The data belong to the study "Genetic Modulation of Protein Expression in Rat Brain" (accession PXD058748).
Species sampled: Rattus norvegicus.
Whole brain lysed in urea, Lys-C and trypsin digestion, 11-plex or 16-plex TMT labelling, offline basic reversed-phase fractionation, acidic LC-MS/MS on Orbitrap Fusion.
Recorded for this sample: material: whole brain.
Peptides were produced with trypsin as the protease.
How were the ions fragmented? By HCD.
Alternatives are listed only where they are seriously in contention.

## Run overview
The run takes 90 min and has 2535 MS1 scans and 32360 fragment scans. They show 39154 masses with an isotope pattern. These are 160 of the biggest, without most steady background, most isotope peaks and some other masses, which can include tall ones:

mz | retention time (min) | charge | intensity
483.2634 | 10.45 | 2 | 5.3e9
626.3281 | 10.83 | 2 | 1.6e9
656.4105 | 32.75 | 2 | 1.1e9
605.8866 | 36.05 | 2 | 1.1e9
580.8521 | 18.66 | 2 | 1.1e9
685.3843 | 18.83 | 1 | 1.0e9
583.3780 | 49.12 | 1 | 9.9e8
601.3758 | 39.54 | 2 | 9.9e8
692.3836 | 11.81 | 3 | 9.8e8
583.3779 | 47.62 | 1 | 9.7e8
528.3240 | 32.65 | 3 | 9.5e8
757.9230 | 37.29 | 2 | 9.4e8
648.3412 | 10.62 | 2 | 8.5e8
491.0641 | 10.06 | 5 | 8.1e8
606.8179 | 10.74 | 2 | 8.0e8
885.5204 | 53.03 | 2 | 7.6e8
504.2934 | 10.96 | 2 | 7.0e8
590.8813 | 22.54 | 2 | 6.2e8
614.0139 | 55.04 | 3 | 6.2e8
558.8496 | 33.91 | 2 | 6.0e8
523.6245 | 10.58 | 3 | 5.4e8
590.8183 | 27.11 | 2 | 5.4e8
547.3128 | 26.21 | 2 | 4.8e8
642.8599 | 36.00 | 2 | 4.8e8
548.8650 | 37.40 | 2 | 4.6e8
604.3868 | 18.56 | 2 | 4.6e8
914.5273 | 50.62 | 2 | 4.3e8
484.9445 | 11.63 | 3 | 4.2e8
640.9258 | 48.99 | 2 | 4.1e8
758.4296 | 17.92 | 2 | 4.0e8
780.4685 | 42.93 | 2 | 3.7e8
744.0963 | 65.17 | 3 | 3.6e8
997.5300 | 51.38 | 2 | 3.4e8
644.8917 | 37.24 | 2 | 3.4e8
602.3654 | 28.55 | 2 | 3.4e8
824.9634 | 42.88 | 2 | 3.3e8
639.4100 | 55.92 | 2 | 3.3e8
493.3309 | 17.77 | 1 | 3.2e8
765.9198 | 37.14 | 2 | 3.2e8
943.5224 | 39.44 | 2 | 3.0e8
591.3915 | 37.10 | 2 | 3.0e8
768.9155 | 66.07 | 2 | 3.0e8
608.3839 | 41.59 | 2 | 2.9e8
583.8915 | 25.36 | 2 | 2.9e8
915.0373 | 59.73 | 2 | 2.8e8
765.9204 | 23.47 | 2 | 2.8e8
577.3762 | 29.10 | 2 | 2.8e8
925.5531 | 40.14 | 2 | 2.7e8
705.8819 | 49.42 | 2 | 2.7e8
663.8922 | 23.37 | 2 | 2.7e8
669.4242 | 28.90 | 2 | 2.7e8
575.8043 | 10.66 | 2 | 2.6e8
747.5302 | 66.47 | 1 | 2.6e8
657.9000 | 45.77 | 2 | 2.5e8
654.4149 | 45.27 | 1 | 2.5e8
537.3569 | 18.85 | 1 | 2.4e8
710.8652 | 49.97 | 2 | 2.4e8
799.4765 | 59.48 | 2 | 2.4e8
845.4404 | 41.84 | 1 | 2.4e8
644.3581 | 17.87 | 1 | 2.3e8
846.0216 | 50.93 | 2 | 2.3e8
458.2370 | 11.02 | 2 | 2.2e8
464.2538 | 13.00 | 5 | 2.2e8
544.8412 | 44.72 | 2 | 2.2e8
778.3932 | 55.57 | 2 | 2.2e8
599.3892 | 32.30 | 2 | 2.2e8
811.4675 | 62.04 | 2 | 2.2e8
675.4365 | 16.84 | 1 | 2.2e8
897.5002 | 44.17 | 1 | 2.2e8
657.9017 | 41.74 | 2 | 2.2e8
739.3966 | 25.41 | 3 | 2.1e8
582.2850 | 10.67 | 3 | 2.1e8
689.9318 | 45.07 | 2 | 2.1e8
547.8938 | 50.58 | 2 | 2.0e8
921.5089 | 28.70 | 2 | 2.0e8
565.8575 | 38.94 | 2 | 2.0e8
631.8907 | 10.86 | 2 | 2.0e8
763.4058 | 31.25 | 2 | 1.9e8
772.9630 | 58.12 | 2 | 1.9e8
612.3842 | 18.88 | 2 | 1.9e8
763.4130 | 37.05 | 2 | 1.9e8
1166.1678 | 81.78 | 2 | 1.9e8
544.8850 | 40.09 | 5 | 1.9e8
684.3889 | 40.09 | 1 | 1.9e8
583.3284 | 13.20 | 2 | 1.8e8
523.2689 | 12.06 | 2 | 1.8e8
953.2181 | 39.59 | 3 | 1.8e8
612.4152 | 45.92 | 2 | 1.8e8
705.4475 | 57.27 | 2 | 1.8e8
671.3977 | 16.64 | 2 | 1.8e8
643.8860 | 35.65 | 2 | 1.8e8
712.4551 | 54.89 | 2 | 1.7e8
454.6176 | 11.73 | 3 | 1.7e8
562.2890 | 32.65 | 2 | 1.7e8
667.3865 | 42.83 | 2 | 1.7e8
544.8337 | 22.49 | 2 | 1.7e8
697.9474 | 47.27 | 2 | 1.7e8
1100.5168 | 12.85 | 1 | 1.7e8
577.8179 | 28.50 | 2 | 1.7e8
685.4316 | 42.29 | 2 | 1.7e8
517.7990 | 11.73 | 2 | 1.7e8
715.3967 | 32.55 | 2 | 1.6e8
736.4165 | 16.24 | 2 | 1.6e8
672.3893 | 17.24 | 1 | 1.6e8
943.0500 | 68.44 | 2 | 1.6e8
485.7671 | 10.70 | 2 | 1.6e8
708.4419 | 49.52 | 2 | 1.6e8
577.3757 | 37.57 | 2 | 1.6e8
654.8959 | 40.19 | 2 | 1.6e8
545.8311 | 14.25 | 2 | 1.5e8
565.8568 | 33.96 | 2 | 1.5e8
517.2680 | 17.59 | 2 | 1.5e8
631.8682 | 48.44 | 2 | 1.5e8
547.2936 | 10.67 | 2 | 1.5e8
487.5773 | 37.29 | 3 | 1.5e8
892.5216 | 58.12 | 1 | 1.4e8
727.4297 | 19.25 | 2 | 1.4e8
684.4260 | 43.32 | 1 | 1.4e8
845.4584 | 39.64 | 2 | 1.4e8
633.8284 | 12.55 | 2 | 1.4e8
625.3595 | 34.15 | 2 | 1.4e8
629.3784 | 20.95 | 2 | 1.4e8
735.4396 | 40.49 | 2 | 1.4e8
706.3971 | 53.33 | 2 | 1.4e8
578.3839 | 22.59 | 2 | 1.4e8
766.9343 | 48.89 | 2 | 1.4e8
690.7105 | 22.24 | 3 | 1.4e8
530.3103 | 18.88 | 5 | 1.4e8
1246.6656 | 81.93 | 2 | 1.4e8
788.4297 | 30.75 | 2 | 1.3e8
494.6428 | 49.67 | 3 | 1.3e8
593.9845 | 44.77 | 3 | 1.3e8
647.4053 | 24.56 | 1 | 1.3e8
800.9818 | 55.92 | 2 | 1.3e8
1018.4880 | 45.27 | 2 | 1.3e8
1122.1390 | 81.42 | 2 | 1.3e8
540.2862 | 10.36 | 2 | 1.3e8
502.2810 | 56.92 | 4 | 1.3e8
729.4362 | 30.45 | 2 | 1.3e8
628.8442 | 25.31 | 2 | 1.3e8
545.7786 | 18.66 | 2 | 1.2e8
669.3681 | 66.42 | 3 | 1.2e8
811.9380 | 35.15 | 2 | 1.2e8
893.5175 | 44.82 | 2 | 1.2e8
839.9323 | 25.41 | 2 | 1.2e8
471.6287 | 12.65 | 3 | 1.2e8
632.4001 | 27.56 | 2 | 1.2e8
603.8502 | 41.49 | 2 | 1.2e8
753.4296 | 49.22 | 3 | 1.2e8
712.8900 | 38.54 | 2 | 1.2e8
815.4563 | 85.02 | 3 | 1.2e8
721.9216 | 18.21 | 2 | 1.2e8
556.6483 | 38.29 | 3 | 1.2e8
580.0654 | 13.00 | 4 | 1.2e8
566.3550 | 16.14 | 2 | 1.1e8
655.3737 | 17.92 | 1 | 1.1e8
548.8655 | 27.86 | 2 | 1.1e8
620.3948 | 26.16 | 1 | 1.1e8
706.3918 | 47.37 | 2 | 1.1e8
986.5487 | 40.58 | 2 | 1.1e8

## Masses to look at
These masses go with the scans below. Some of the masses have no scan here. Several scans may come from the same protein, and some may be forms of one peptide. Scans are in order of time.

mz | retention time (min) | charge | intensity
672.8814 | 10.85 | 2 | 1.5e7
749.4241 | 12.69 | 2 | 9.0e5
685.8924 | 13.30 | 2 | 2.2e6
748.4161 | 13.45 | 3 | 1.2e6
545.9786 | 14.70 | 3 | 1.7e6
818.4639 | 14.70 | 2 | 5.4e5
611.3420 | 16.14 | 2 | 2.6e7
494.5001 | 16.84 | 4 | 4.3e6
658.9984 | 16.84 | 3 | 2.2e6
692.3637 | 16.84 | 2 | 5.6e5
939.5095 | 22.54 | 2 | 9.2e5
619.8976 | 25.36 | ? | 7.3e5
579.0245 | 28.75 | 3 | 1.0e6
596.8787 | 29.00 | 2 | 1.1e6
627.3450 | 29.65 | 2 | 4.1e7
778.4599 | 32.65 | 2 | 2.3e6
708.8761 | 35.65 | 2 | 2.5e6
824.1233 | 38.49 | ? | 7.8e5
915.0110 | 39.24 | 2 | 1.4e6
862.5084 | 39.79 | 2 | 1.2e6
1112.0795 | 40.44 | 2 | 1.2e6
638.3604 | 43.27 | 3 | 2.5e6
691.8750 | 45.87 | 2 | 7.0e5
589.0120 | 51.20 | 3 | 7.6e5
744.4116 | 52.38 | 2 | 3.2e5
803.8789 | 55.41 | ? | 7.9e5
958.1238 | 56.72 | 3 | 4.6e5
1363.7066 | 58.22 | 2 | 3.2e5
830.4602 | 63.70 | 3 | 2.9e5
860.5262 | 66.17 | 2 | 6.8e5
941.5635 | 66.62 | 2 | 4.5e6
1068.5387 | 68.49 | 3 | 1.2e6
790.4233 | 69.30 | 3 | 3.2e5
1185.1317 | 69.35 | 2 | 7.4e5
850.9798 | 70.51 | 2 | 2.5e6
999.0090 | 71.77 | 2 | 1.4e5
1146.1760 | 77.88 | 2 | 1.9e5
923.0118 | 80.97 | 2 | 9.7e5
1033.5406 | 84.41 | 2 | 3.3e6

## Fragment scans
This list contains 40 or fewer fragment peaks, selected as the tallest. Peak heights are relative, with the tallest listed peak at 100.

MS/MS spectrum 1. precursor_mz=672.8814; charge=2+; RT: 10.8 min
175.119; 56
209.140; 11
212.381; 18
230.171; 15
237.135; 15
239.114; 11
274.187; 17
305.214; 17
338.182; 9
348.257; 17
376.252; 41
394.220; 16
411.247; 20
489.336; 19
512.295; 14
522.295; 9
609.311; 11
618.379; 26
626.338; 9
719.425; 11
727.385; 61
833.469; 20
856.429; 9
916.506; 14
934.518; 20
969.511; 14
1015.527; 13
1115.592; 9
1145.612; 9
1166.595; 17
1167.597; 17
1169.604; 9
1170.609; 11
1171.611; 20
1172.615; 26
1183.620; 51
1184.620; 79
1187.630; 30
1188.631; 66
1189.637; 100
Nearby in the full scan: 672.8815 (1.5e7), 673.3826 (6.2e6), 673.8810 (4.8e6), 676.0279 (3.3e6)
Best hit: (tmtpro)-ALETNTHVR, probability 0.99
Protein: Tropomodulin-2 (Tmod2, P70566)
Matched peaks:
175.119	y1+
209.140	HV-CO internal
237.135	HV internal
239.114	TH internal
274.187	y2+
305.214	cleaved tag
338.182	THV internal
348.257	a1+
376.252	b1+
394.220	y3-NH3+
411.247	y3+
489.336	b2+
512.295	y4+
609.311	y5-NH3+
618.379	b3+
626.338	y5+
719.425	b4+
727.385	y6+
833.469	b5+
856.429	y7+
916.506	b6-H2O+
934.518	b6+
969.511	y8+

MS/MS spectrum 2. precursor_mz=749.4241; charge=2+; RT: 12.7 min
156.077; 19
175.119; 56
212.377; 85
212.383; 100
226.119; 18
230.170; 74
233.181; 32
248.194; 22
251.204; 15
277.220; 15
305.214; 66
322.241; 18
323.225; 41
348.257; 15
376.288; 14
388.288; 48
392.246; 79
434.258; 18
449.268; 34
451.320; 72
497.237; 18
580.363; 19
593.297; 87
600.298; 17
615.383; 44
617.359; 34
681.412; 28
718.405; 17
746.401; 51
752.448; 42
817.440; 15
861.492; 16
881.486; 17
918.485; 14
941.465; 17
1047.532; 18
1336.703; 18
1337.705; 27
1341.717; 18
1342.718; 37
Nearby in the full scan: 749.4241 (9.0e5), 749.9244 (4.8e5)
Best hit: (tmtpro)-SGPAEATEK(tmtpro), probability 0.99
Protein: C-type mannose receptor 2 (Mrc2, Q4TU93)
Matched peaks:
226.119	GPA internal
305.214	cleaved tag
392.246	b1+
449.268	b2+
451.320	y1+
580.363	y2+
617.359	b4+
681.412	y3+
718.405	a5+
746.401	b5+
752.448	y4+
817.440	b6+
881.486	y5+
918.485	b7+
1047.532	b8+

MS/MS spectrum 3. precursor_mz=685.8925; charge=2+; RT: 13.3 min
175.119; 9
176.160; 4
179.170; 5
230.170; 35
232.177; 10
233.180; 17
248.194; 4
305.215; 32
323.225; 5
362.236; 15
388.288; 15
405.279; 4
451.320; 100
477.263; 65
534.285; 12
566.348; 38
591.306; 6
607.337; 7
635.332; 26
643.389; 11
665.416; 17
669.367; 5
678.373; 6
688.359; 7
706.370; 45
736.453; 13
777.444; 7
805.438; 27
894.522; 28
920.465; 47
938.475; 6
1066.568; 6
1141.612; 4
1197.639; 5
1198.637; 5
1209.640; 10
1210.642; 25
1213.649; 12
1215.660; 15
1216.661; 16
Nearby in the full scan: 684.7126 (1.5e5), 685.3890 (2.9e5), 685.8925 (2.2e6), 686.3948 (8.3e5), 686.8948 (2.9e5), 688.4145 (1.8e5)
Best hit: (tmtpro)-GDGTAVDK(tmtpro), probability 0.99
Protein: Enhancer trap locus 4 (Etl4, A0A8I6GEH8)
Matched peaks:
305.215	cleaved tag
362.236	b1+
451.320	y1+
477.263	b2+
534.285	b3+
566.348	y2+
607.337	a4+
635.332	b4+
665.416	y3+
678.373	a5+
688.359	b5-H2O+
706.370	b5+
736.453	y4+
777.444	a6+
805.438	b6+
894.522	y6+
920.465	b7+

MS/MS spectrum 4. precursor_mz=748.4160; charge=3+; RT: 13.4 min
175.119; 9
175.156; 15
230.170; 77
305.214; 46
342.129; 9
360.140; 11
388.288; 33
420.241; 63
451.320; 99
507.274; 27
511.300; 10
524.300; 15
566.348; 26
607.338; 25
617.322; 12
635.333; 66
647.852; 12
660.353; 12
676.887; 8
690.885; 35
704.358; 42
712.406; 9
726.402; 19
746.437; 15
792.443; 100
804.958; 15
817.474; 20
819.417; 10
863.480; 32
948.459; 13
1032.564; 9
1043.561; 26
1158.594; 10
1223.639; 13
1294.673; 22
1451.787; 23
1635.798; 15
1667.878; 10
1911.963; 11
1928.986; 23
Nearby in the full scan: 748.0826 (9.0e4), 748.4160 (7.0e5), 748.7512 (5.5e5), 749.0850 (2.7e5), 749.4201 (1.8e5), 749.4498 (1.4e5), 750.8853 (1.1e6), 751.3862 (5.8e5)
Best hit: (tmtpro)-DSQPSEK(tmtpro)APEDK(tmtpro), probability 0.99
Protein: Neurofilament heavy polypeptide (Nefh, P16884)
Matched peaks:
305.214	cleaved tag
342.129	PED internal
420.241	b1+
451.320	y1+
507.274	b2+
566.348	y2+
607.338	a3+
617.322	b3-H2O+
635.333	b3+
690.885	b7++
726.402	b8++
746.437	PSEK(tmtpro) internal
792.443	y4+
804.958	y9++
817.474	PSEK(tmtpro)A internal
819.417	b5+
863.480	y5+
948.459	b6+
1451.787	b8+

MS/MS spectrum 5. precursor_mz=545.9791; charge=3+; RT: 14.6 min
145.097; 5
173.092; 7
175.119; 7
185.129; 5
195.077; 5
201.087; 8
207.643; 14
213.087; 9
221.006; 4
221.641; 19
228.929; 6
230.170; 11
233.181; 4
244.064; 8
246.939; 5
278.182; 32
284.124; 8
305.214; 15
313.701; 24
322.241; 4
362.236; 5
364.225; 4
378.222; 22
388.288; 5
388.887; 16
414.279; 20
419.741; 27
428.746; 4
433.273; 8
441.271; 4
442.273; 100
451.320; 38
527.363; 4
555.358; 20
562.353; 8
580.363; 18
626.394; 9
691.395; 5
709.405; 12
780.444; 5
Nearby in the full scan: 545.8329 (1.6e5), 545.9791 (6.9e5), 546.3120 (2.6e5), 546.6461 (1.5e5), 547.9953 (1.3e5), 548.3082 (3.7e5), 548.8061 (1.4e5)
Best hit: (tmtpro)-HLAETAEEK(tmtpro), probability 0.99
Protein: Neuron navigator 1 (Nav1, D4A5I4)
Matched peaks:
145.097	TA-CO internal
173.092	TA internal
185.129	LA internal
201.087	AE internal
221.641	b1++
278.182	b2++
305.214	cleaved tag
313.701	b3++
378.222	b4++
414.279	a1+
419.741	b5-H2O++
428.746	b5++
442.273	b1+
451.320	y1+
527.363	a2+
555.358	b2+
562.353	y2-H2O+
580.363	y2+
626.394	b3+
691.395	y3-H2O+
709.405	y3+
780.444	y4+

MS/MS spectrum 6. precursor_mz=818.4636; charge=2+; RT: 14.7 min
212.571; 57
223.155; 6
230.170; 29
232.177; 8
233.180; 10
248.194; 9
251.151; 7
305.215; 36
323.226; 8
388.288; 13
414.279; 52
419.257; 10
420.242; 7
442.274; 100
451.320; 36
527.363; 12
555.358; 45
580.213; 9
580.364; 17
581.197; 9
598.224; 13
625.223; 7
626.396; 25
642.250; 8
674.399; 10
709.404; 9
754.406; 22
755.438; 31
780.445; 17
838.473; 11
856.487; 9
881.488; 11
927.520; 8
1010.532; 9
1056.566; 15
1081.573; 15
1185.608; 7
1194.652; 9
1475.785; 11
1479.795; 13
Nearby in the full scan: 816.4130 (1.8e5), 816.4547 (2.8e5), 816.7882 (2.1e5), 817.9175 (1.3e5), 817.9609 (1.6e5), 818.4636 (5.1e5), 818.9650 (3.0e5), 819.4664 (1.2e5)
Same neutral mass as scan 5, in a different charge state and at about the same time. Shared peaks include that scan's b1+, b2+, b3+, y1+, y2+, y3+ and y4+.
Best hit: (tmtpro)-HLAETAEEK(tmtpro), probability 0.99
Protein: Neuron navigator 1 (Nav1, D4A5I4)
Matched peaks:
305.215	cleaved tag
414.279	a1+
442.274	b1+
451.320	y1+
527.363	a2+
555.358	b2+
580.364	y2+
626.396	b3+
709.404	y3+
755.438	b4+
780.445	y4+
838.473	b5-H2O+
856.487	b5+
881.488	y5+
927.520	b6+
1010.532	y6+
1056.566	b7+
1081.573	y7+
1185.608	b8+
1194.652	y8+

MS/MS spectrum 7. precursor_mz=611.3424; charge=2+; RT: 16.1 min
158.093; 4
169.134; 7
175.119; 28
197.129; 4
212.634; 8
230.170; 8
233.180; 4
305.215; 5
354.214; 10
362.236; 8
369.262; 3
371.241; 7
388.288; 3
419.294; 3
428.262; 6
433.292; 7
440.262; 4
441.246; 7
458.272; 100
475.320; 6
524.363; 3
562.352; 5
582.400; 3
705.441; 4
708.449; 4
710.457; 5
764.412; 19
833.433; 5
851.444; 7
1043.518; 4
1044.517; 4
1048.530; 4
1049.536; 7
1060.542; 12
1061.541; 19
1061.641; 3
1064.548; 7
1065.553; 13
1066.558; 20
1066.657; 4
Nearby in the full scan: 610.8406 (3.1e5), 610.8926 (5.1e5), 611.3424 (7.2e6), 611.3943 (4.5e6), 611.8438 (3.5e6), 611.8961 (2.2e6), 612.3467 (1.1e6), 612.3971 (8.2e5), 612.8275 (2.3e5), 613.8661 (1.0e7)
Best hit: (tmtpro)-GLSSDSPVR, probability 0.99
Protein: CDGSH iron-sulfur domain-containing protein 1 (Cisd1, B0K020)
Matched peaks:
158.093	y1-NH3+
169.134	PV-CO internal
175.119	y1+
197.129	PV internal
305.215	cleaved tag
354.214	y3-NH3+
362.236	b1+
371.241	y3+
440.262	y4-H2O+
441.246	y4-NH3+
458.272	y4+
475.320	b2+
562.352	b3+
764.412	b5+
833.433	b6-H2O+
851.444	b6+

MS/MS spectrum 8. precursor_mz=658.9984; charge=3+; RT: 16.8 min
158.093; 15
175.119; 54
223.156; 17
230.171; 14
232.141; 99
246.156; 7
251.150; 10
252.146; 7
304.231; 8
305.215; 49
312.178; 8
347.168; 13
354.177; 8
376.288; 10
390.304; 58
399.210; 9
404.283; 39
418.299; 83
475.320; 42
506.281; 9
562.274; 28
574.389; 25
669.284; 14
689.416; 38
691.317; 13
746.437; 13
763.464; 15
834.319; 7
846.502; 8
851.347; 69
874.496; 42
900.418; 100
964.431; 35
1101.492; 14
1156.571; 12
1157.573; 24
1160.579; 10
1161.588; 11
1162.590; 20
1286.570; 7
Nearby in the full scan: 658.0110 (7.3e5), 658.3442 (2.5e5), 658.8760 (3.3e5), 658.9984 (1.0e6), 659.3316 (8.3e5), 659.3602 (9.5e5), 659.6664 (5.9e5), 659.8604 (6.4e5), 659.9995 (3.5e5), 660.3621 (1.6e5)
Best hit: (tmtpro)-VAVDGQHIC(cam)EYSHR, probability 0.99
Protein: Galectin-5 (Lgals5, P47967)
Matched peaks:
158.093	y1-NH3+
175.119	y1+
223.156	HI-CO internal
251.150	HI internal
305.215	cleaved tag
312.178	y2+
376.288	a1+
399.210	y3+
404.283	b1+
475.320	b2+
506.281	b7++
562.274	y4+
574.389	b3+
689.416	b4+
691.317	y5+
746.437	b5+
834.319	y6-NH3+
846.502	a6+
851.347	y6+
874.496	b6+
964.431	y7+
1101.492	y8+
1286.570	y10+

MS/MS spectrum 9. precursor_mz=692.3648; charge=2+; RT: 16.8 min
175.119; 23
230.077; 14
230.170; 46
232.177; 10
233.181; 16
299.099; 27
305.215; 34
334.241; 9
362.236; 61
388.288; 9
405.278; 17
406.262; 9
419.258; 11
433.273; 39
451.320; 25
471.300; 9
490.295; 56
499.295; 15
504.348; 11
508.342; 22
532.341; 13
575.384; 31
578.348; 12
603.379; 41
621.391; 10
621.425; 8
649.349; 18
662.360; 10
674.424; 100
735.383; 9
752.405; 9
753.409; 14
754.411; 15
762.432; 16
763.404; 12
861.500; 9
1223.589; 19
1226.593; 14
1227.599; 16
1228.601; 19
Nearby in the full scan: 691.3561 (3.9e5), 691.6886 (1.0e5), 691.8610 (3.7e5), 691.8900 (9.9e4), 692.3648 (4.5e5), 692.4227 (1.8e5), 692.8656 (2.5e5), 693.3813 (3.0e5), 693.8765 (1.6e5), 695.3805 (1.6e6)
Best hit: (tmtpro)-TNELVC(cam)TSR, probability 0.90
Protein: Golgin subfamily A member 4 (Golga4, Q5U4E6)
Matched peaks:
175.119	y1+
305.215	cleaved tag
406.262	b1+
649.349	b3+
735.383	y6+
762.432	b4+
861.500	b5+

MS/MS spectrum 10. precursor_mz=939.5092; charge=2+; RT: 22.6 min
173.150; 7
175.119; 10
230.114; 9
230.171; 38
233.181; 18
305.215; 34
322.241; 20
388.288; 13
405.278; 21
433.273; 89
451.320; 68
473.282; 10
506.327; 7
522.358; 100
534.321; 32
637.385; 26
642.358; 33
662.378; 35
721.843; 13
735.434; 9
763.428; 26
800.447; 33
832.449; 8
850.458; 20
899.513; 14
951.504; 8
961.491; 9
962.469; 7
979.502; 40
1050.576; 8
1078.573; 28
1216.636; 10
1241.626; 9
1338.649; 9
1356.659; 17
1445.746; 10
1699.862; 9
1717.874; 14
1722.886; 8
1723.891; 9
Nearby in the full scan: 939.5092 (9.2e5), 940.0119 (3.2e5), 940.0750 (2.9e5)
Best hit: (tmtpro)-QTQTSEVYDAK(tmtpro), probability 0.99
Protein: Pericentriolar material 1 (Pcm1, A0A8I5ZUW5)
Matched peaks:
230.114	TQ internal
305.215	cleaved tag
405.278	a1+
433.273	b1+
451.320	y1+
506.327	a2+
522.358	y2+
534.321	b2+
637.385	y3+
662.378	b3+
735.434	a4+
763.428	b4+
800.447	y4+
832.449	b5-H2O+
850.458	b5+
899.513	y5+
951.504	a6+
961.491	b6-H2O+
962.469	b6-NH3+
979.502	b6+
1050.576	a7+
1078.573	b7+
1216.636	y8+
1241.626	b8+
1338.649	b9-H2O+
1356.659	b9+
1445.746	y10+

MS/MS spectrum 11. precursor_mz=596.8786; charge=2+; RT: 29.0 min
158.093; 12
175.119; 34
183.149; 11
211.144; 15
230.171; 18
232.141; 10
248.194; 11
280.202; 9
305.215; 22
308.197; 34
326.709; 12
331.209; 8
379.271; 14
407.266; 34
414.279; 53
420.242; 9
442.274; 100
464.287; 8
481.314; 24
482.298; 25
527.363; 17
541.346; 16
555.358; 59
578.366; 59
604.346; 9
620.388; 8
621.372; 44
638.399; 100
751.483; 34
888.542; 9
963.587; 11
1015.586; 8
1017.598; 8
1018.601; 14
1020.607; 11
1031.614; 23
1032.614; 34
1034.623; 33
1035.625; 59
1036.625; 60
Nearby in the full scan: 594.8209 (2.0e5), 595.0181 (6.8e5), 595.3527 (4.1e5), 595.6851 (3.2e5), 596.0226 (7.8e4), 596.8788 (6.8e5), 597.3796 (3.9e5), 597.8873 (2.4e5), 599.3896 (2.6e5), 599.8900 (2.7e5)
Best hit: (tmtpro)-HLPPLVGR, probability 0.99
Protein: Sideroflexin-3 (Sfxn3, Q9JHY2)
Matched peaks:
158.093	y1-NH3+
175.119	y1+
183.149	LP-CO internal
211.144	LP internal
232.141	y2+
305.215	cleaved tag
308.197	LPP internal
331.209	y3+
407.266	PPLV internal
414.279	a1+
442.274	b1+
464.287	PPLVG internal
481.314	b6++
527.363	a2+
541.346	y5+
555.358	b2+
621.372	y6-NH3+
638.399	y6+
751.483	y7+

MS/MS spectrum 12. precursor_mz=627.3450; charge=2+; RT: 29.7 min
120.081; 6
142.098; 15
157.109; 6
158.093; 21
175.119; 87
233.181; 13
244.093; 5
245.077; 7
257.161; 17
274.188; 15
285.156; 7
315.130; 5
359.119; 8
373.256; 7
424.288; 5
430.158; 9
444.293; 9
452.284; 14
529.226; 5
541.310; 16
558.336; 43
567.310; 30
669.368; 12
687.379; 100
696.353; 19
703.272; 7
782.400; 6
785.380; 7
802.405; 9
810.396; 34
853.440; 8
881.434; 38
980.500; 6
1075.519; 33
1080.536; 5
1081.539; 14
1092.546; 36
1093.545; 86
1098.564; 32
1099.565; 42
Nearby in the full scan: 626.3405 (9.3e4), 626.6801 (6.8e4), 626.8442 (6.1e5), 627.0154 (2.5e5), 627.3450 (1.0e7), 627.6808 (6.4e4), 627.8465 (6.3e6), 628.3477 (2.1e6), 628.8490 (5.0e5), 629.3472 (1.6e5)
Best hit: (tmtpro)-FDENAVVR, probability 0.99
Protein: Galectin-5 (Lgals5, P47967)
Matched peaks:
120.081	immonium F
157.109	y1-H2O+
158.093	y1-NH3+
175.119	y1+
244.093	EN internal
245.077	DE internal
257.161	y2-NH3+
274.188	y2+
285.156	NAV internal
315.130	ENA internal
359.119	DEN internal
373.256	y3+
424.288	a1+
430.158	DENA internal
444.293	y4+
452.284	b1+
541.310	y5-NH3+
558.336	y5+
567.310	b2+
669.368	y6-H2O+
687.379	y6+
696.353	b3+
782.400	a4+
785.380	y7-NH3+
802.405	y7+
810.396	b4+
853.440	a5+
881.434	b5+
980.500	b6+

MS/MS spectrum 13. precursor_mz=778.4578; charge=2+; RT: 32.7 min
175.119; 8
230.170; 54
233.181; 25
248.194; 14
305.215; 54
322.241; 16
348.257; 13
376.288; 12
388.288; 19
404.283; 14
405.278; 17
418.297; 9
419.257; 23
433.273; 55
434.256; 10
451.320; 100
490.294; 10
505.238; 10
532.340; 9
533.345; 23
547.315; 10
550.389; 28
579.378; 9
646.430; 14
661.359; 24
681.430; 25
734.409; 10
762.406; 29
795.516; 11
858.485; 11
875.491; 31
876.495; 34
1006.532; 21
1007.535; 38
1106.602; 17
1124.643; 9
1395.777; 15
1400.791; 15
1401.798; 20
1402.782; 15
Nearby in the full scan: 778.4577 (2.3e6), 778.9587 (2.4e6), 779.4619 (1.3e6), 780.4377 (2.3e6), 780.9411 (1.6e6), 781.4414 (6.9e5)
Best hit: (tmtpro)-QGGNTLMVK(tmtpro), probability 0.99
Protein: SH3 and multiple ankyrin repeat domains protein 1 (Shank1, Q9WV48)
Matched peaks:
305.215	cleaved tag
405.278	a1+
433.273	b1+
451.320	y1+
490.294	b2+
547.315	b3+
550.389	y2+
661.359	b4+
681.430	y3+
734.409	a5+
762.406	b5+
875.491	b6+
876.495	b6+ isotope
1006.532	b7+

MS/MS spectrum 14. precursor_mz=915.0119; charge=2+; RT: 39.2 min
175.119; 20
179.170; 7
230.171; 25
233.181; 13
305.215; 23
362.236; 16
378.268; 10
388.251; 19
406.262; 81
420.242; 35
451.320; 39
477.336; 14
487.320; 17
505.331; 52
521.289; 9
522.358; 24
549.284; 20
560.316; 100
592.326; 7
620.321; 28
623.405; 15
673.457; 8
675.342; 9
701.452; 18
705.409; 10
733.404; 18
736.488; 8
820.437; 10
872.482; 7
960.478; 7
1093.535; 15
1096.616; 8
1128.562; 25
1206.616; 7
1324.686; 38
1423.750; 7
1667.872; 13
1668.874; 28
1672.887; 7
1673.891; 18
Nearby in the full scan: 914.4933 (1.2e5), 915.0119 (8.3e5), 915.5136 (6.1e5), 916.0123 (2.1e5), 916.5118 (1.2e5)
Best hit: (tmtpro)-DEALSGSELTAK(tmtpro), probability 0.99
Protein: Transformation/transcription domain-associated protein (Trrap, A0ABK0M266)
Matched peaks:
305.215	cleaved tag
420.242	b1+
451.320	y1+
505.331	y2-NH3+
521.289	a2+
522.358	y2+
549.284	b2+
592.326	a3+
620.321	b3+
623.405	y3+
705.409	a4+
733.404	b4+
736.488	y4+
820.437	b5+
1093.535	b8+
1096.616	y8+
1206.616	b9+

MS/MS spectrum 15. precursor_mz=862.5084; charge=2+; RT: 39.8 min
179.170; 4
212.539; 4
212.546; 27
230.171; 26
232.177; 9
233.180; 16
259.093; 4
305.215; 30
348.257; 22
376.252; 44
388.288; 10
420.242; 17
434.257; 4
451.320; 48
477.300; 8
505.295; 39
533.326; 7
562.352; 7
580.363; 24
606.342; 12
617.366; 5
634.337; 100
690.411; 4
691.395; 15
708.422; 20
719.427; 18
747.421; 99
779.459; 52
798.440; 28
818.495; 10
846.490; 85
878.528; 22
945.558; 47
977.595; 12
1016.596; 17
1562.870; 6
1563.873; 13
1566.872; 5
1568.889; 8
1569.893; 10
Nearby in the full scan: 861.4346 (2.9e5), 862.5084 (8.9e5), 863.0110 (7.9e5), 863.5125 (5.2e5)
Best hit: (tmtpro)-AEEIVVAQEK(tmtpro), probability 0.99
Protein: Transformation/transcription domain-associated protein (Trrap, A0ABK0M266)
Matched peaks:
259.093	EE internal
305.215	cleaved tag
348.257	a1+
376.252	b1+
451.320	y1+
477.300	a2+
505.295	b2+
562.352	y2-H2O+
580.363	y2+
606.342	a3+
634.337	b3+
690.411	y3-H2O+
691.395	y3-NH3+
708.422	y3+
719.427	a4+
747.421	b4+
779.459	y4+
818.495	a5+
846.490	b5+
878.528	y5+
945.558	b6+
977.595	y6+
1016.596	b7+

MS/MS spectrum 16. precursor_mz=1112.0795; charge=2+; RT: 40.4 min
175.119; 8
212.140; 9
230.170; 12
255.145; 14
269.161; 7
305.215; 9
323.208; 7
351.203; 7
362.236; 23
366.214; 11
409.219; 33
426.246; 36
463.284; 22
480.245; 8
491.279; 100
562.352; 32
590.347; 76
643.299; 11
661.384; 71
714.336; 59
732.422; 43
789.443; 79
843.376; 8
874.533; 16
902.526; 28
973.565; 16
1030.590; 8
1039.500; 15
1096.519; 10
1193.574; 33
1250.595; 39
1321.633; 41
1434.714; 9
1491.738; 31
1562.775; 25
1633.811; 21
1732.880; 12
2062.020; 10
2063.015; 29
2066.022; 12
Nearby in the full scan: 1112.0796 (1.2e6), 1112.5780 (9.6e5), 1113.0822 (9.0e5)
Best hit: (tmtpro)-GEVAAGIAGPGPVEAGC(cam)PGPR, probability 0.99
Protein: XK-related protein 7 (Xkr7, Q5GH56)
Matched peaks:
175.119	y1+
255.145	y2-NH3+
305.215	cleaved tag
351.203	PGPV internal
362.236	b1+
409.219	y4-NH3+
426.246	y4+
463.284	a2+
480.245	PGPVE internal
491.279	b2+
562.352	a3+
590.347	b3+
643.299	y6+
661.384	b4+
714.336	y7+
732.422	b5+
789.443	b6+
843.376	y8+
874.533	a7+
902.526	b7+
973.565	b8+
1030.590	b9+
1039.500	y10+
1096.519	y11+
1193.574	y12+
1250.595	y13+
1321.633	y14+
1434.714	y15+
1491.738	y16+
1562.775	y17+
1633.811	y18+
1732.880	y19+

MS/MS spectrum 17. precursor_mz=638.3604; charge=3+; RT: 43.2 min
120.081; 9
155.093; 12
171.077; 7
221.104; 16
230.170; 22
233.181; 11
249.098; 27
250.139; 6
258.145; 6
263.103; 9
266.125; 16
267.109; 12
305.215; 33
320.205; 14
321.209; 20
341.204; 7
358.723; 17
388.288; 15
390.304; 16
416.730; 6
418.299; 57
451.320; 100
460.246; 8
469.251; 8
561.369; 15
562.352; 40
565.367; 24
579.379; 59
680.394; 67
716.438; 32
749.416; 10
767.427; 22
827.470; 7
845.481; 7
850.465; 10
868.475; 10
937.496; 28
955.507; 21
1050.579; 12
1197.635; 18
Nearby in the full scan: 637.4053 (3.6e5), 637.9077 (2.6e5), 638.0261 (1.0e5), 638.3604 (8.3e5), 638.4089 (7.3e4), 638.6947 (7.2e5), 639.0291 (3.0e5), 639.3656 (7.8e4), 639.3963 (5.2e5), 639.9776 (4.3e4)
Best hit: (tmtpro)-LFDSTSLEHQK(tmtpro), probability 0.99
Protein: Eukaryotic translation initiation factor 3 subunit I (Eif3i, B0BNA7)
Matched peaks:
120.081	immonium F
249.098	EH-H2O internal
263.103	FD internal
266.125	HQ internal
267.109	EH internal
305.215	cleaved tag
358.723	y3++
390.304	a1+
418.299	b1+
451.320	y1+
561.369	y2-H2O+
562.352	y2-NH3+
565.367	b2+
579.379	y2+
680.394	b3+
716.438	y3+
749.416	b4-H2O+
767.427	b4+
827.470	y4-H2O+
845.481	y4+
850.465	b5-H2O+
868.475	b5+
937.496	b6-H2O+
955.507	b6+
1050.579	b7-H2O+
1197.635	b8+

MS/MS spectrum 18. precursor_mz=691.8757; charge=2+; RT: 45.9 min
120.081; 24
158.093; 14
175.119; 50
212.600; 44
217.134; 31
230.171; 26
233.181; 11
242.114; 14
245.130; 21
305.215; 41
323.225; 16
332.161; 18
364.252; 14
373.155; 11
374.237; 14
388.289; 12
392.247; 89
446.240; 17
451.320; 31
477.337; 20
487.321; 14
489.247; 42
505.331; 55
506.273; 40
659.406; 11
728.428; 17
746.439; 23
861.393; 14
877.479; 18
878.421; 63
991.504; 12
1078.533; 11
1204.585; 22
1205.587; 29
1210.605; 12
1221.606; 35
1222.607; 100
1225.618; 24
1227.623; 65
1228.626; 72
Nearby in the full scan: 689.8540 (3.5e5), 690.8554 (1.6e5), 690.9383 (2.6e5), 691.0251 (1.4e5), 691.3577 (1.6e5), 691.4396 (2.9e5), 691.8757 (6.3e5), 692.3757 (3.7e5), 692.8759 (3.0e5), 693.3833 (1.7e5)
Best hit: (tmtpro)-SLPGSMPFSR, probability 0.99
Protein: Galectin-5 (Lgals5, P47967)
Matched peaks:
120.081	immonium F
158.093	y1-NH3+
175.119	y1+
217.134	PF-CO internal
242.114	PGS internal
245.130	PF internal
305.215	cleaved tag
332.161	PFS internal
364.252	a1+
373.155	PGSM internal
392.247	b1+
477.337	a2+
487.321	b2-H2O+
489.247	y4-NH3+
505.331	b2+
506.273	y4+
659.406	b4+
728.428	b5-H2O+
746.439	b5+
861.393	y8-NH3+
877.479	b6+
878.421	y8+
991.504	y9+

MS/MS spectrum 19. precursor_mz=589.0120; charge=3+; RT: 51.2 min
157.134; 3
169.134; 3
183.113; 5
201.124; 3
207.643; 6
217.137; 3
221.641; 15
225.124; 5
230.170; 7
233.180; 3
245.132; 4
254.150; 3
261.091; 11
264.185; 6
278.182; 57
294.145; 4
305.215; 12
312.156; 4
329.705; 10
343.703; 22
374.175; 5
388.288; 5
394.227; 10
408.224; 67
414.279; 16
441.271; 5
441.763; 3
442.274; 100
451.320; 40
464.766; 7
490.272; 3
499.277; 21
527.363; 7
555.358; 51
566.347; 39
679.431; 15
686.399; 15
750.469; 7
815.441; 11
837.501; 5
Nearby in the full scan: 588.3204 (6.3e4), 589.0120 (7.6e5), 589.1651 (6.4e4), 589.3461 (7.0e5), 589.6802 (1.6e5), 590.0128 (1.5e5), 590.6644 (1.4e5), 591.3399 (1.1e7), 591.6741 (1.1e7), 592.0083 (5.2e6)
Best hit: (tmtpro)-HLMELSALDK(tmtpro), probability 0.99
Protein: ATP-dependent DNA/RNA helicase DHX36 (Dhx36, D4A2Z8)
Matched peaks:
183.113	LS-H2O internal
201.124	LS internal
217.137	LM-CO internal
221.641	b1++
245.132	LM internal
261.091	ME internal
278.182	b2++
305.215	cleaved tag
343.703	b3++
374.175	LME internal
408.224	b4++
414.279	a1+
442.274	b1+
451.320	y1+
464.766	b5++
499.277	b6-H2O++
527.363	a2+
555.358	b2+
566.347	y2+
679.431	y3+
686.399	b3+
750.469	y4+
815.441	b4+
837.501	y5+

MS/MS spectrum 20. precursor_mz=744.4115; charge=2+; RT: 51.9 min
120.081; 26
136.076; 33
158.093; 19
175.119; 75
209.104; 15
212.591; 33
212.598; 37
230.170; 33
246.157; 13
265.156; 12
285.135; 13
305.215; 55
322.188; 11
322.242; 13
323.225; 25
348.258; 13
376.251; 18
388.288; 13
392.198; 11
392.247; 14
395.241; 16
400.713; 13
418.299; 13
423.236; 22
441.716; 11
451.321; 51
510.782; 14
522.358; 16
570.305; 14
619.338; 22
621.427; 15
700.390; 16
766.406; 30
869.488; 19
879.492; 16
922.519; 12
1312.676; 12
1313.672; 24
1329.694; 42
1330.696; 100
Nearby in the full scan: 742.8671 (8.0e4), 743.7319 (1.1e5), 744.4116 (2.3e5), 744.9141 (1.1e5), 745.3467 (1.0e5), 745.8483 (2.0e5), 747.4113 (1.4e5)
Best hit: (tmtpro)-AGGEFLLSYAR, probability 0.99
Protein: N-acylglucosamine 2-epimerase (Renbp, P51607)
Matched peaks:
120.081	immonium F
136.076	immonium Y
158.093	y1-NH3+
175.119	y1+
246.157	y2+
305.215	cleaved tag
348.258	a1+
376.251	b1+
619.338	b4+
766.406	b5+
869.488	y7+
879.492	b6+

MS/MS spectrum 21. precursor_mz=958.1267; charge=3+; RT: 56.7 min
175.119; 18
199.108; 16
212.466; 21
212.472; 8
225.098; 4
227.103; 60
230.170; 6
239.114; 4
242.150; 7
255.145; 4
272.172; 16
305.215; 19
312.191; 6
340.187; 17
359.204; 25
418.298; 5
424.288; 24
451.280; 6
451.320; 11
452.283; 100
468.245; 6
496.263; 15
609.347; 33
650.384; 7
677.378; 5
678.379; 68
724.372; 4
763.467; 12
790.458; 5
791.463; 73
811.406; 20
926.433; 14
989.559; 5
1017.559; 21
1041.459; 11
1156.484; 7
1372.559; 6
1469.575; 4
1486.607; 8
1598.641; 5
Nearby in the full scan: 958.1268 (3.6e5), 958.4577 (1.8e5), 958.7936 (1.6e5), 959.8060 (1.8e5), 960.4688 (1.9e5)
Best hit: (tmtpro)-FPELPEIQQNSEDDDSDLHSPR, probability 0.99
Protein: Sorbin and SH3 domain containing 1 (Sorbs1, A0A8I6AFH7)
Matched peaks:
175.119	y1+
199.108	PE-CO internal
225.098	HS internal
227.103	PE internal
242.150	IQ internal
255.145	y2-NH3+
272.172	y2+
305.215	cleaved tag
340.187	PEL internal
359.204	y3+
424.288	a1+
452.283	b1+
468.245	PEIQ internal
496.263	y4+
609.347	y5+
650.384	a3+
678.379	b3+
724.372	y6+
763.467	a4+
791.463	b4+
811.406	y7+
926.433	y8+
989.559	a6+
1017.559	b6+
1041.459	y9+
1156.484	y10+
1372.559	y12+
1469.575	y13-NH3+
1486.607	y13+

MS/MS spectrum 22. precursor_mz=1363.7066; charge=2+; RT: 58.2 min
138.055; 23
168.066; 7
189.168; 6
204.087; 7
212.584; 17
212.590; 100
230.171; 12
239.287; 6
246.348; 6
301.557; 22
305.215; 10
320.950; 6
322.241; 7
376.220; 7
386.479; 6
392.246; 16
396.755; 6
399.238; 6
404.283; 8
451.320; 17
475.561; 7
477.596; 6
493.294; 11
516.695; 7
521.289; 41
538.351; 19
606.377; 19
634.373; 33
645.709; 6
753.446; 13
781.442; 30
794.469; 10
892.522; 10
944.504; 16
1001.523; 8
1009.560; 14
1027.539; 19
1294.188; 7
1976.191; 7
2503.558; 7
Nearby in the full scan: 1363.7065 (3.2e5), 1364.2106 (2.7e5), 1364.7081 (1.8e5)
Best hit: (tmtpro)-SELFYTLNGSSVDSQQQSK(tmtpro), probability 0.99
Protein: Ubiquitin carboxyl-terminal hydrolase CYLD (Cyld, Q66H62)
Matched peaks:
305.215	cleaved tag
392.246	b1+
451.320	y1+
493.294	a2+
521.289	b2+
538.351	y2+
606.377	a3+
634.373	b3+
753.446	a4+
781.442	b4+
794.469	y4+
944.504	b5+
1009.560	y6+
1027.539	b6-H2O+

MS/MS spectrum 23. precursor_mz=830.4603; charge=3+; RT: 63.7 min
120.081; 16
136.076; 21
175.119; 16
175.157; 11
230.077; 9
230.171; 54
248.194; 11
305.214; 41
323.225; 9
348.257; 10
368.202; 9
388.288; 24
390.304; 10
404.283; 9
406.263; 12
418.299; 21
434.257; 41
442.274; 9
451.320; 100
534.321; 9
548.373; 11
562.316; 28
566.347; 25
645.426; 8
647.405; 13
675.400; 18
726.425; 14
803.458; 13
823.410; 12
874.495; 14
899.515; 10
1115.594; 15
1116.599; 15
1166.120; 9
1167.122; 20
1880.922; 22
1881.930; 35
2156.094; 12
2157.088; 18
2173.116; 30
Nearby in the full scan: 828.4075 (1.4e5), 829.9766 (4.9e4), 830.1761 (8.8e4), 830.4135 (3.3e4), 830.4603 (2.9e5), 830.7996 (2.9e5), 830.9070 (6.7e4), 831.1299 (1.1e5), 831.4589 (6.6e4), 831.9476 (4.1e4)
Best hit: (tmtpro)-EQLQALNDRFAGYIDK(tmtpro), probability 0.99
Protein: Neurofilament heavy polypeptide (Nefh, P16884)
Matched peaks:
120.081	immonium F
136.076	immonium Y
230.077	ND internal
305.214	cleaved tag
406.263	a1+
434.257	b1+
451.320	y1+
534.321	a2+
562.316	b2+
566.347	y2+
647.405	a3+
675.400	b3+
803.458	b4+
874.495	b5+
899.515	y5+

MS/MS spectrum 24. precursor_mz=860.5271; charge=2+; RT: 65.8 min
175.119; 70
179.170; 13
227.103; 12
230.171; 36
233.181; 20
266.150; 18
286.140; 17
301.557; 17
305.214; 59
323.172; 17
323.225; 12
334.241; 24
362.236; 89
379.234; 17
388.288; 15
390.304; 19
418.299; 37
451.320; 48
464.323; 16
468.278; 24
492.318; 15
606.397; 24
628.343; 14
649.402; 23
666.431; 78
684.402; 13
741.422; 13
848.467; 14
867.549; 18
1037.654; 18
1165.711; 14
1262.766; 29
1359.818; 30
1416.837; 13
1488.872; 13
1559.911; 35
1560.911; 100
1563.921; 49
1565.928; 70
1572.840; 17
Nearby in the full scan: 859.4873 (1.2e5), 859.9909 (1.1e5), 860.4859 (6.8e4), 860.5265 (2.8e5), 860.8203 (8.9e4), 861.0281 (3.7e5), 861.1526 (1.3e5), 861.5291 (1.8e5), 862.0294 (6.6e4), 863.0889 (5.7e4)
Best hit: (tmtpro)-GPPGAGLTVPPALLR, probability 0.90
Protein: SH3 and multiple ankyrin repeat domains protein 1 (Shank1, Q9WV48)
Matched peaks:
175.119	y1+
266.150	PPA internal
305.214	cleaved tag
323.172	PPGA internal
334.241	a1+
362.236	b1+
379.234	PPAL internal
492.318	PPALL internal
649.402	y6-NH3+
666.431	y6+
684.402	b5+
741.422	b6+

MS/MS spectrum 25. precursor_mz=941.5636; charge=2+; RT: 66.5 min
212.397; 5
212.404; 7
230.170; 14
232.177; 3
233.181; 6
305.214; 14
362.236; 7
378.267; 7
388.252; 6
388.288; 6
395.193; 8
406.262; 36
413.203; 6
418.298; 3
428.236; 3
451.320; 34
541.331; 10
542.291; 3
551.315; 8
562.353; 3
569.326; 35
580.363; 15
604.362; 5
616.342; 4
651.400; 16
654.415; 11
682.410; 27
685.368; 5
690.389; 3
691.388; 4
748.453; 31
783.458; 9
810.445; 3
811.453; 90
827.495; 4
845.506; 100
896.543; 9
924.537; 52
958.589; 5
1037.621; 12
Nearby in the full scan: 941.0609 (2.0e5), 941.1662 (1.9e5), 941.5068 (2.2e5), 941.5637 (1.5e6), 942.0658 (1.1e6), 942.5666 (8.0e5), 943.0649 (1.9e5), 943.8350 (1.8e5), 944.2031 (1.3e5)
Best hit: (tmtpro)-TYIELLPPAEK(tmtpro), probability 0.99
Protein: Sorbin and SH3 domain containing 1 (Sorbs1, A0A8I6AFH7)
Matched peaks:
305.214	cleaved tag
378.267	a1+
395.193	PPAE internal
406.262	b1+
451.320	y1+
541.331	a2+
551.315	b2-H2O+
562.353	y2-H2O+
569.326	b2+
580.363	y2+
651.400	y3+
654.415	a3+
682.410	b3+
748.453	y4+
783.458	a4+
811.453	b4+
827.495	y5-H2O+
845.506	y5+
896.543	a5+
924.537	b5+
958.589	y6+
1037.621	b6+

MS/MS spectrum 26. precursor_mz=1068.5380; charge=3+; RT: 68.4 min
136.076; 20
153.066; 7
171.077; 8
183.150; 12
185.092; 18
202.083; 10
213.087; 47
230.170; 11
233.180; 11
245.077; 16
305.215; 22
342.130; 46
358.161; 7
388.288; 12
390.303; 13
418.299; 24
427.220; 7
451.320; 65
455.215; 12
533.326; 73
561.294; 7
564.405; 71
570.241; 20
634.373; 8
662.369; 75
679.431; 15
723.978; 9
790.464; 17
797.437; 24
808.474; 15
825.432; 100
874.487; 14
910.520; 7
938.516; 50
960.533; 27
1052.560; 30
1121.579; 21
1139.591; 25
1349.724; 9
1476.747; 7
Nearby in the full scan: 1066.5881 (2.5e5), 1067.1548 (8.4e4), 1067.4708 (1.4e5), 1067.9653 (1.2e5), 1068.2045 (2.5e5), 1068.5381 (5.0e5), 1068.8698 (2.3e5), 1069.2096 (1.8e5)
Best hit: (tmtpro)-LDEYLNSPLPDEIDENSM(ox)EDIK(tmtpro), probability 0.99
Protein: Chloride intracellular channel protein (Clic4, G3V8C4)
Matched peaks:
136.076	immonium Y
185.092	SP internal
202.083	NS internal
213.087	PD internal
245.077	DE internal
305.215	cleaved tag
342.130	PDE internal
358.161	DEI internal
390.303	a1+
418.299	b1+
451.320	y1+
455.215	LPDE internal
533.326	b2+
564.405	y2+
570.241	PDEID internal
634.373	a3+
662.369	b3+
679.431	y3+
790.464	y4-H2O+
797.437	a4+
808.474	y4+
825.432	b4+
910.520	a5+
938.516	b5+
1052.560	b6+
1121.579	b7-H2O+
1139.591	b7+
1349.724	b9+

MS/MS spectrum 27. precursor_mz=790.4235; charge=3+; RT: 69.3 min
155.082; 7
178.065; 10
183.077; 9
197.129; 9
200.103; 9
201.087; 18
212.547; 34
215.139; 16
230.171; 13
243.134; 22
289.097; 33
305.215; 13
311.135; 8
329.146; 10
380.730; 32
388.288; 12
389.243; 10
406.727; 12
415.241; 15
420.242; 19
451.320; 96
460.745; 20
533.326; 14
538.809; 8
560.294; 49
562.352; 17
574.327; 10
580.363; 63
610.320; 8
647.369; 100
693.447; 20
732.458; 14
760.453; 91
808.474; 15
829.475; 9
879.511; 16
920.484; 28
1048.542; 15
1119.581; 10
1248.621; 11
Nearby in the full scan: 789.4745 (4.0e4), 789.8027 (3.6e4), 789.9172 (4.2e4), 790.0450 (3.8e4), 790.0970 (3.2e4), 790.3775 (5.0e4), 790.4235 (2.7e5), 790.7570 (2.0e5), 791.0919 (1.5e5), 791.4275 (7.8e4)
Best hit: (tmtpro)-DLNLC(cam)QAELEADLEK(tmtpro), probability 0.99
Protein: Sorbin and SH3 domain containing 1 (Sorbs1, A0A8I6AFH7)
Matched peaks:
183.077	AE-H2O internal
200.103	QA internal
201.087	AE internal
215.139	EL-CO internal
243.134	EL internal
289.097	C(cam)Q internal
305.215	cleaved tag
311.135	QAE-H2O internal
329.146	QAE internal
420.242	b1+
451.320	y1+
533.326	b2+
562.352	y2-H2O+
580.363	y2+
647.369	b3+
693.447	y3+
732.458	a4+
760.453	b4+
808.474	y4+
879.511	y5+
920.484	b5+
1048.542	b6+
1119.581	b7+
1248.621	b8+

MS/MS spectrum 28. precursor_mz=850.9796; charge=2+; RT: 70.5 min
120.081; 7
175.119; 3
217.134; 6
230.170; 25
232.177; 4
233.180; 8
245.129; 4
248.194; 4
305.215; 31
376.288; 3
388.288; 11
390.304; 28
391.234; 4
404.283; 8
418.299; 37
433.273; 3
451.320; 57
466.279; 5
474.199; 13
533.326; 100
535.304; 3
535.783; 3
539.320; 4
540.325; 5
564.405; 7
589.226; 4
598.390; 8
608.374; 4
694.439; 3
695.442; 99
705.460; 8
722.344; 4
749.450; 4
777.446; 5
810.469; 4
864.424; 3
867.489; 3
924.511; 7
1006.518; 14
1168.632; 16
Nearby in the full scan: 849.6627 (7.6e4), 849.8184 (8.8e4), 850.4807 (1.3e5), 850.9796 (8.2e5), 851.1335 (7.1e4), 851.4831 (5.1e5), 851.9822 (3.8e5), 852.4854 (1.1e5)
Best hit: (tmtpro)-IDPFGGDPFK(tmtpro), probability 0.99
Protein: Epidermal growth factor receptor pathway substrate 15 (Eps15, A0A8I5YC99)
Matched peaks:
120.081	immonium F
217.134	PF-CO internal
245.129	PF internal
305.215	cleaved tag
390.304	a1+
418.299	b1+
451.320	y1+
474.199	PFGGD internal
533.326	b2+
598.390	y2+
695.442	y3+
749.450	a4+
777.446	b4+
810.469	y4+
867.489	y5+
924.511	y6+
1006.518	b7+
1168.632	y8+

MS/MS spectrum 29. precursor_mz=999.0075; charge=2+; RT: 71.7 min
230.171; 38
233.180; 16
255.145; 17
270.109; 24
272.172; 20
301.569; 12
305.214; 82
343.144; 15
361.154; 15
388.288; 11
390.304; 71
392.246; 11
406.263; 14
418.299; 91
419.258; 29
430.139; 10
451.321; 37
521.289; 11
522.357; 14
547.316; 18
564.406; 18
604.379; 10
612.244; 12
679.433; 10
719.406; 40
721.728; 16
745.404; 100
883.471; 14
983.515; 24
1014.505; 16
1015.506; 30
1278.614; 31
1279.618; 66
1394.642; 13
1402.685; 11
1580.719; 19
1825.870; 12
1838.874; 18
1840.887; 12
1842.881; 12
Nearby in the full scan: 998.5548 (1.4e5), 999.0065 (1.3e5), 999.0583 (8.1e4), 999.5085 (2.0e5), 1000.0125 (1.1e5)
Best hit: (tmtpro)-IWDYTPGDC(cam)SILPR, probability 0.90
Protein: Sorbin and SH3 domain containing 1 (Sorbs1, A0A8I6AFH7)
Matched peaks:
255.145	y2-NH3+
270.109	PGD internal
272.172	y2+
305.214	cleaved tag
343.144	C(cam)SI-H2O internal
361.154	C(cam)SI internal
390.304	a1+
418.299	b1+
430.139	PGDC(cam) internal
604.379	b2+
719.406	b3+
745.404	y6+
983.515	b5+
1014.505	y9+
1278.614	y11+
1394.642	b9-H2O+

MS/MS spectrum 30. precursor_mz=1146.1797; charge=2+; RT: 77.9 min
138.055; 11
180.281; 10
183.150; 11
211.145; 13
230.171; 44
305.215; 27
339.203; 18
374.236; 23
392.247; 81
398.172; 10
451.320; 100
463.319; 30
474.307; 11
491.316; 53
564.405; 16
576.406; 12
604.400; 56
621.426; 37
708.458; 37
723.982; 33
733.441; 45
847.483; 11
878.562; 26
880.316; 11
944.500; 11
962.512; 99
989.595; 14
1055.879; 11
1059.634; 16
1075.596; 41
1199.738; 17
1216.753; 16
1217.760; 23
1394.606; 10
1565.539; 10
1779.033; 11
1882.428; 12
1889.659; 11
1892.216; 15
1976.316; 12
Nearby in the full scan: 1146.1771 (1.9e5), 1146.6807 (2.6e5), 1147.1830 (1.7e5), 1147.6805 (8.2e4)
Best hit: (tmtpro)-SVLEGGDIPLQGLSGLK(tmtpro), probability 0.99
Protein: Sorbin and SH3 domain containing 1 (Sorbs1, A0A8I6AFH7)
Matched peaks:
183.150	IP-CO internal
211.145	IP internal
305.215	cleaved tag
339.203	PLQ internal
392.247	b1+
451.320	y1+
463.319	a2+
491.316	b2+
564.405	y2+
576.406	a3+
604.400	b3+
621.426	y3+
708.458	y4+
733.441	b4+
847.483	b6+
878.562	y6+
944.500	b7-H2O+
962.512	b7+
989.595	y7-NH3+
1075.596	b8+
1199.738	y9-NH3+
1216.753	y9+
1217.760	y9+ isotope

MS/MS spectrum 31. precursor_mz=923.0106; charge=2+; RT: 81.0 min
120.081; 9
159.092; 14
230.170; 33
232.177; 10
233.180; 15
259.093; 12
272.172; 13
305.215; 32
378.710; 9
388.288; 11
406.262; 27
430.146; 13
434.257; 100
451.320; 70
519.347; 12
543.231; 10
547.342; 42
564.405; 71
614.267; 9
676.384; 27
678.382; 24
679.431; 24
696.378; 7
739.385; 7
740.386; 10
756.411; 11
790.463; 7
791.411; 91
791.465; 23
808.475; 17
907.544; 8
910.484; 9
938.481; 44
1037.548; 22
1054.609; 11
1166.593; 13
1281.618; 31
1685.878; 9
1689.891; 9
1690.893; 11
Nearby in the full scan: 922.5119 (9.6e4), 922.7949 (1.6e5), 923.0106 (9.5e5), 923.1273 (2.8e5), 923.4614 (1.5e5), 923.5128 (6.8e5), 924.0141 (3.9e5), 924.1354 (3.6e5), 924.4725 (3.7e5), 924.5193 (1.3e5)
Best hit: (tmtpro)-ELEDFVEDLK(tmtpro), probability 0.99
Protein: Enhancer trap locus 4 (Etl4, A0A8I6GEH8)
Matched peaks:
120.081	immonium F
305.215	cleaved tag
406.262	a1+
434.257	b1+
451.320	y1+
519.347	a2+
547.342	b2+
564.405	y2+
676.384	b3+
679.431	y3+
790.463	y4-H2O+
791.411	b4+
808.475	y4+
907.544	y5+
910.484	a5+
938.481	b5+
1037.548	b6+
1054.609	y6+
1166.593	b7+
1281.618	b8+

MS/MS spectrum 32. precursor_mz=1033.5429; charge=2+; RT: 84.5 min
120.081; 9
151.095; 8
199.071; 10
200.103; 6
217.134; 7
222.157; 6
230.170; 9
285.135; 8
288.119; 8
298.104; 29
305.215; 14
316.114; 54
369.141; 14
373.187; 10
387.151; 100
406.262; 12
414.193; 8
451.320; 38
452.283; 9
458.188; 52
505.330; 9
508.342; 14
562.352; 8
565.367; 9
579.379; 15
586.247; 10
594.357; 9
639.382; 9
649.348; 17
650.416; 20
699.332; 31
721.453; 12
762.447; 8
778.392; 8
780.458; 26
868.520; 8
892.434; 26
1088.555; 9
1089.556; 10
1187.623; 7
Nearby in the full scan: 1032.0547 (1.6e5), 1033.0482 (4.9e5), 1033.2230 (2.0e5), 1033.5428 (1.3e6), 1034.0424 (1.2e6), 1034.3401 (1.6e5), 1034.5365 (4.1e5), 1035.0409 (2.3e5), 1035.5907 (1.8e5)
Best hit: (ac)-GSEAAQLLEAADFAAQK(tmtpro), probability 0.99
Protein: Guanosine-3',5'-bis(diphosphate) 3'-pyrophosphohydrolase MESH1 (Hddc3, A6JCA5)
Matched peaks:
120.081	immonium F
200.103	AQ internal
288.119	a3+
298.104	b3-H2O+
305.215	cleaved tag
316.114	b3+
369.141	b4-H2O+
387.151	b4+
451.320	y1+
458.188	b5+
562.352	y2-NH3+
579.379	y2+
586.247	b6+
650.416	y3+
699.332	b7+
721.453	y4+
868.520	y5+

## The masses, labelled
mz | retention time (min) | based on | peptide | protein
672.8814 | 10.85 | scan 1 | (tmtpro)-ALETNTHVR | Tmod2
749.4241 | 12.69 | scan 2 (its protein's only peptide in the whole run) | (tmtpro)-SGPAEATEK(tmtpro) | Mrc2 (rests on one peptide)
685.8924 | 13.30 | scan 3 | (tmtpro)-GDGTAVDK(tmtpro) | Etl4
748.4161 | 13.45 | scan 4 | (tmtpro)-DSQPSEK(tmtpro)APEDK(tmtpro) | Nefh
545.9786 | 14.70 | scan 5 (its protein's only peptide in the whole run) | (tmtpro)-HLAETAEEK(tmtpro) | Nav1 (rests on one peptide)
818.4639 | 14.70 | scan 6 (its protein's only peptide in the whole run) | (tmtpro)-HLAETAEEK(tmtpro) | Nav1 (rests on one peptide)
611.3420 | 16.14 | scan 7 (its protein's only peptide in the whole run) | (tmtpro)-GLSSDSPVR | Cisd1 (rests on one peptide)
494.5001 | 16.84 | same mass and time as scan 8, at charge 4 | (tmtpro)-VAVDGQHIC(cam)EYSHR | Lgals5
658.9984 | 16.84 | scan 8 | (tmtpro)-VAVDGQHIC(cam)EYSHR | Lgals5
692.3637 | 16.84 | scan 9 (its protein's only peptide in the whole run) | (tmtpro)-TNELVC(cam)TSR | Golga4 (rests on one peptide)
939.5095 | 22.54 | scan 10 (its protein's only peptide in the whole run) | (tmtpro)-QTQTSEVYDAK(tmtpro) | Pcm1 (rests on one peptide)
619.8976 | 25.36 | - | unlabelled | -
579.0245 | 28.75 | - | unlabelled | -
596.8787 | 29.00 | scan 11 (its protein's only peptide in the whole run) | (tmtpro)-HLPPLVGR | Sfxn3 (rests on one peptide)
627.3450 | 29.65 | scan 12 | (tmtpro)-FDENAVVR | Lgals5
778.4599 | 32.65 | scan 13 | (tmtpro)-QGGNTLMVK(tmtpro) | Shank1
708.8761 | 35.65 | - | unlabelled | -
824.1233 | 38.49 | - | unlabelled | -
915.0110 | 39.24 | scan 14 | (tmtpro)-DEALSGSELTAK(tmtpro) | Trrap
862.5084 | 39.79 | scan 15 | (tmtpro)-AEEIVVAQEK(tmtpro) | Trrap
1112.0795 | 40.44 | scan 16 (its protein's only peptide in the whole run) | (tmtpro)-GEVAAGIAGPGPVEAGC(cam)PGPR | Xkr7 (rests on one peptide)
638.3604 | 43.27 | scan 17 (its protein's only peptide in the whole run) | (tmtpro)-LFDSTSLEHQK(tmtpro) | Eif3i (rests on one peptide)
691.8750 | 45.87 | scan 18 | (tmtpro)-SLPGSMPFSR | Lgals5
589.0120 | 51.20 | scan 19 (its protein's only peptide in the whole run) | (tmtpro)-HLMELSALDK(tmtpro) | Dhx36 (rests on one peptide)
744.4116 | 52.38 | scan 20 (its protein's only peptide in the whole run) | (tmtpro)-AGGEFLLSYAR | Renbp (rests on one peptide)
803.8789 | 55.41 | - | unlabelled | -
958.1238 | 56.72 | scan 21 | (tmtpro)-FPELPEIQQNSEDDDSDLHSPR | Sorbs1
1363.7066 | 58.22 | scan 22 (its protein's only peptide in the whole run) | (tmtpro)-SELFYTLNGSSVDSQQQSK(tmtpro) | Cyld (rests on one peptide)
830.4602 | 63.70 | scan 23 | (tmtpro)-EQLQALNDRFAGYIDK(tmtpro) | Nefh
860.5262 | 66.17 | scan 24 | (tmtpro)-GPPGAGLTVPPALLR | Shank1
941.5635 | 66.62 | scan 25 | (tmtpro)-TYIELLPPAEK(tmtpro) | Sorbs1
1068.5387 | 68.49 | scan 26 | (tmtpro)-LDEYLNSPLPDEIDENSM(ox)EDIK(tmtpro) | Clic4
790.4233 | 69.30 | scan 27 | (tmtpro)-DLNLC(cam)QAELEADLEK(tmtpro) | Sorbs1
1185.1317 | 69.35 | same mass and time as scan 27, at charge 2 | (tmtpro)-DLNLC(cam)QAELEADLEK(tmtpro) | Sorbs1
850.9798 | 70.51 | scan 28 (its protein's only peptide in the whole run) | (tmtpro)-IDPFGGDPFK(tmtpro) | Eps15 (rests on one peptide)
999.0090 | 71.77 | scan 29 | (tmtpro)-IWDYTPGDC(cam)SILPR | Sorbs1
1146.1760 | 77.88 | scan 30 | (tmtpro)-SVLEGGDIPLQGLSGLK(tmtpro) | Sorbs1
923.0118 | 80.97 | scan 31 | (tmtpro)-ELEDFVEDLK(tmtpro) | Etl4
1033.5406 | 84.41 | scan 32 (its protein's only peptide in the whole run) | (ac)-GSEAAQLLEAADFAAQK(tmtpro) | Hddc3 (rests on one peptide)

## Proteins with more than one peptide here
- Scans 3 and 31: 2 peptides of Enhancer trap locus 4 (Etl4, A0A8I6GEH8). These scans cover residues 779-788 and 1071-1078 of its 1992 residues.
- Scans 4 and 23: 2 peptides of Neurofilament heavy polypeptide (Nefh, P16884). These scans cover residues 96-111 and 1055-1066 of its 1072 residues.
- Scans 8, 12 and 18: 3 peptides of Galectin-5 (Lgals5, P47967). These scans cover residues 62-69, 83-92 and 109-122 of its 145 residues.
- Scans 13 and 24: 2 peptides of SH3 and multiple ankyrin repeat domains protein 1 (Shank1, Q9WV48). These scans cover residues 422-436 and 744-752 of its 2167 residues.
- Scans 14 and 15: 2 peptides of Transformation/transcription domain-associated protein (Trrap, A0ABK0M266). These scans cover residues 1228-1237 and 2434-2445 of its 3899 residues.
- Scans 21, 25, 27, 29 and 30: 5 peptides of Sorbin and SH3 domain containing 1 (Sorbs1, A0A8I6AFH7). These scans cover residues 651-672, 793-806, 816-830, 893-909 and 1054-1064 of its 1514 residues.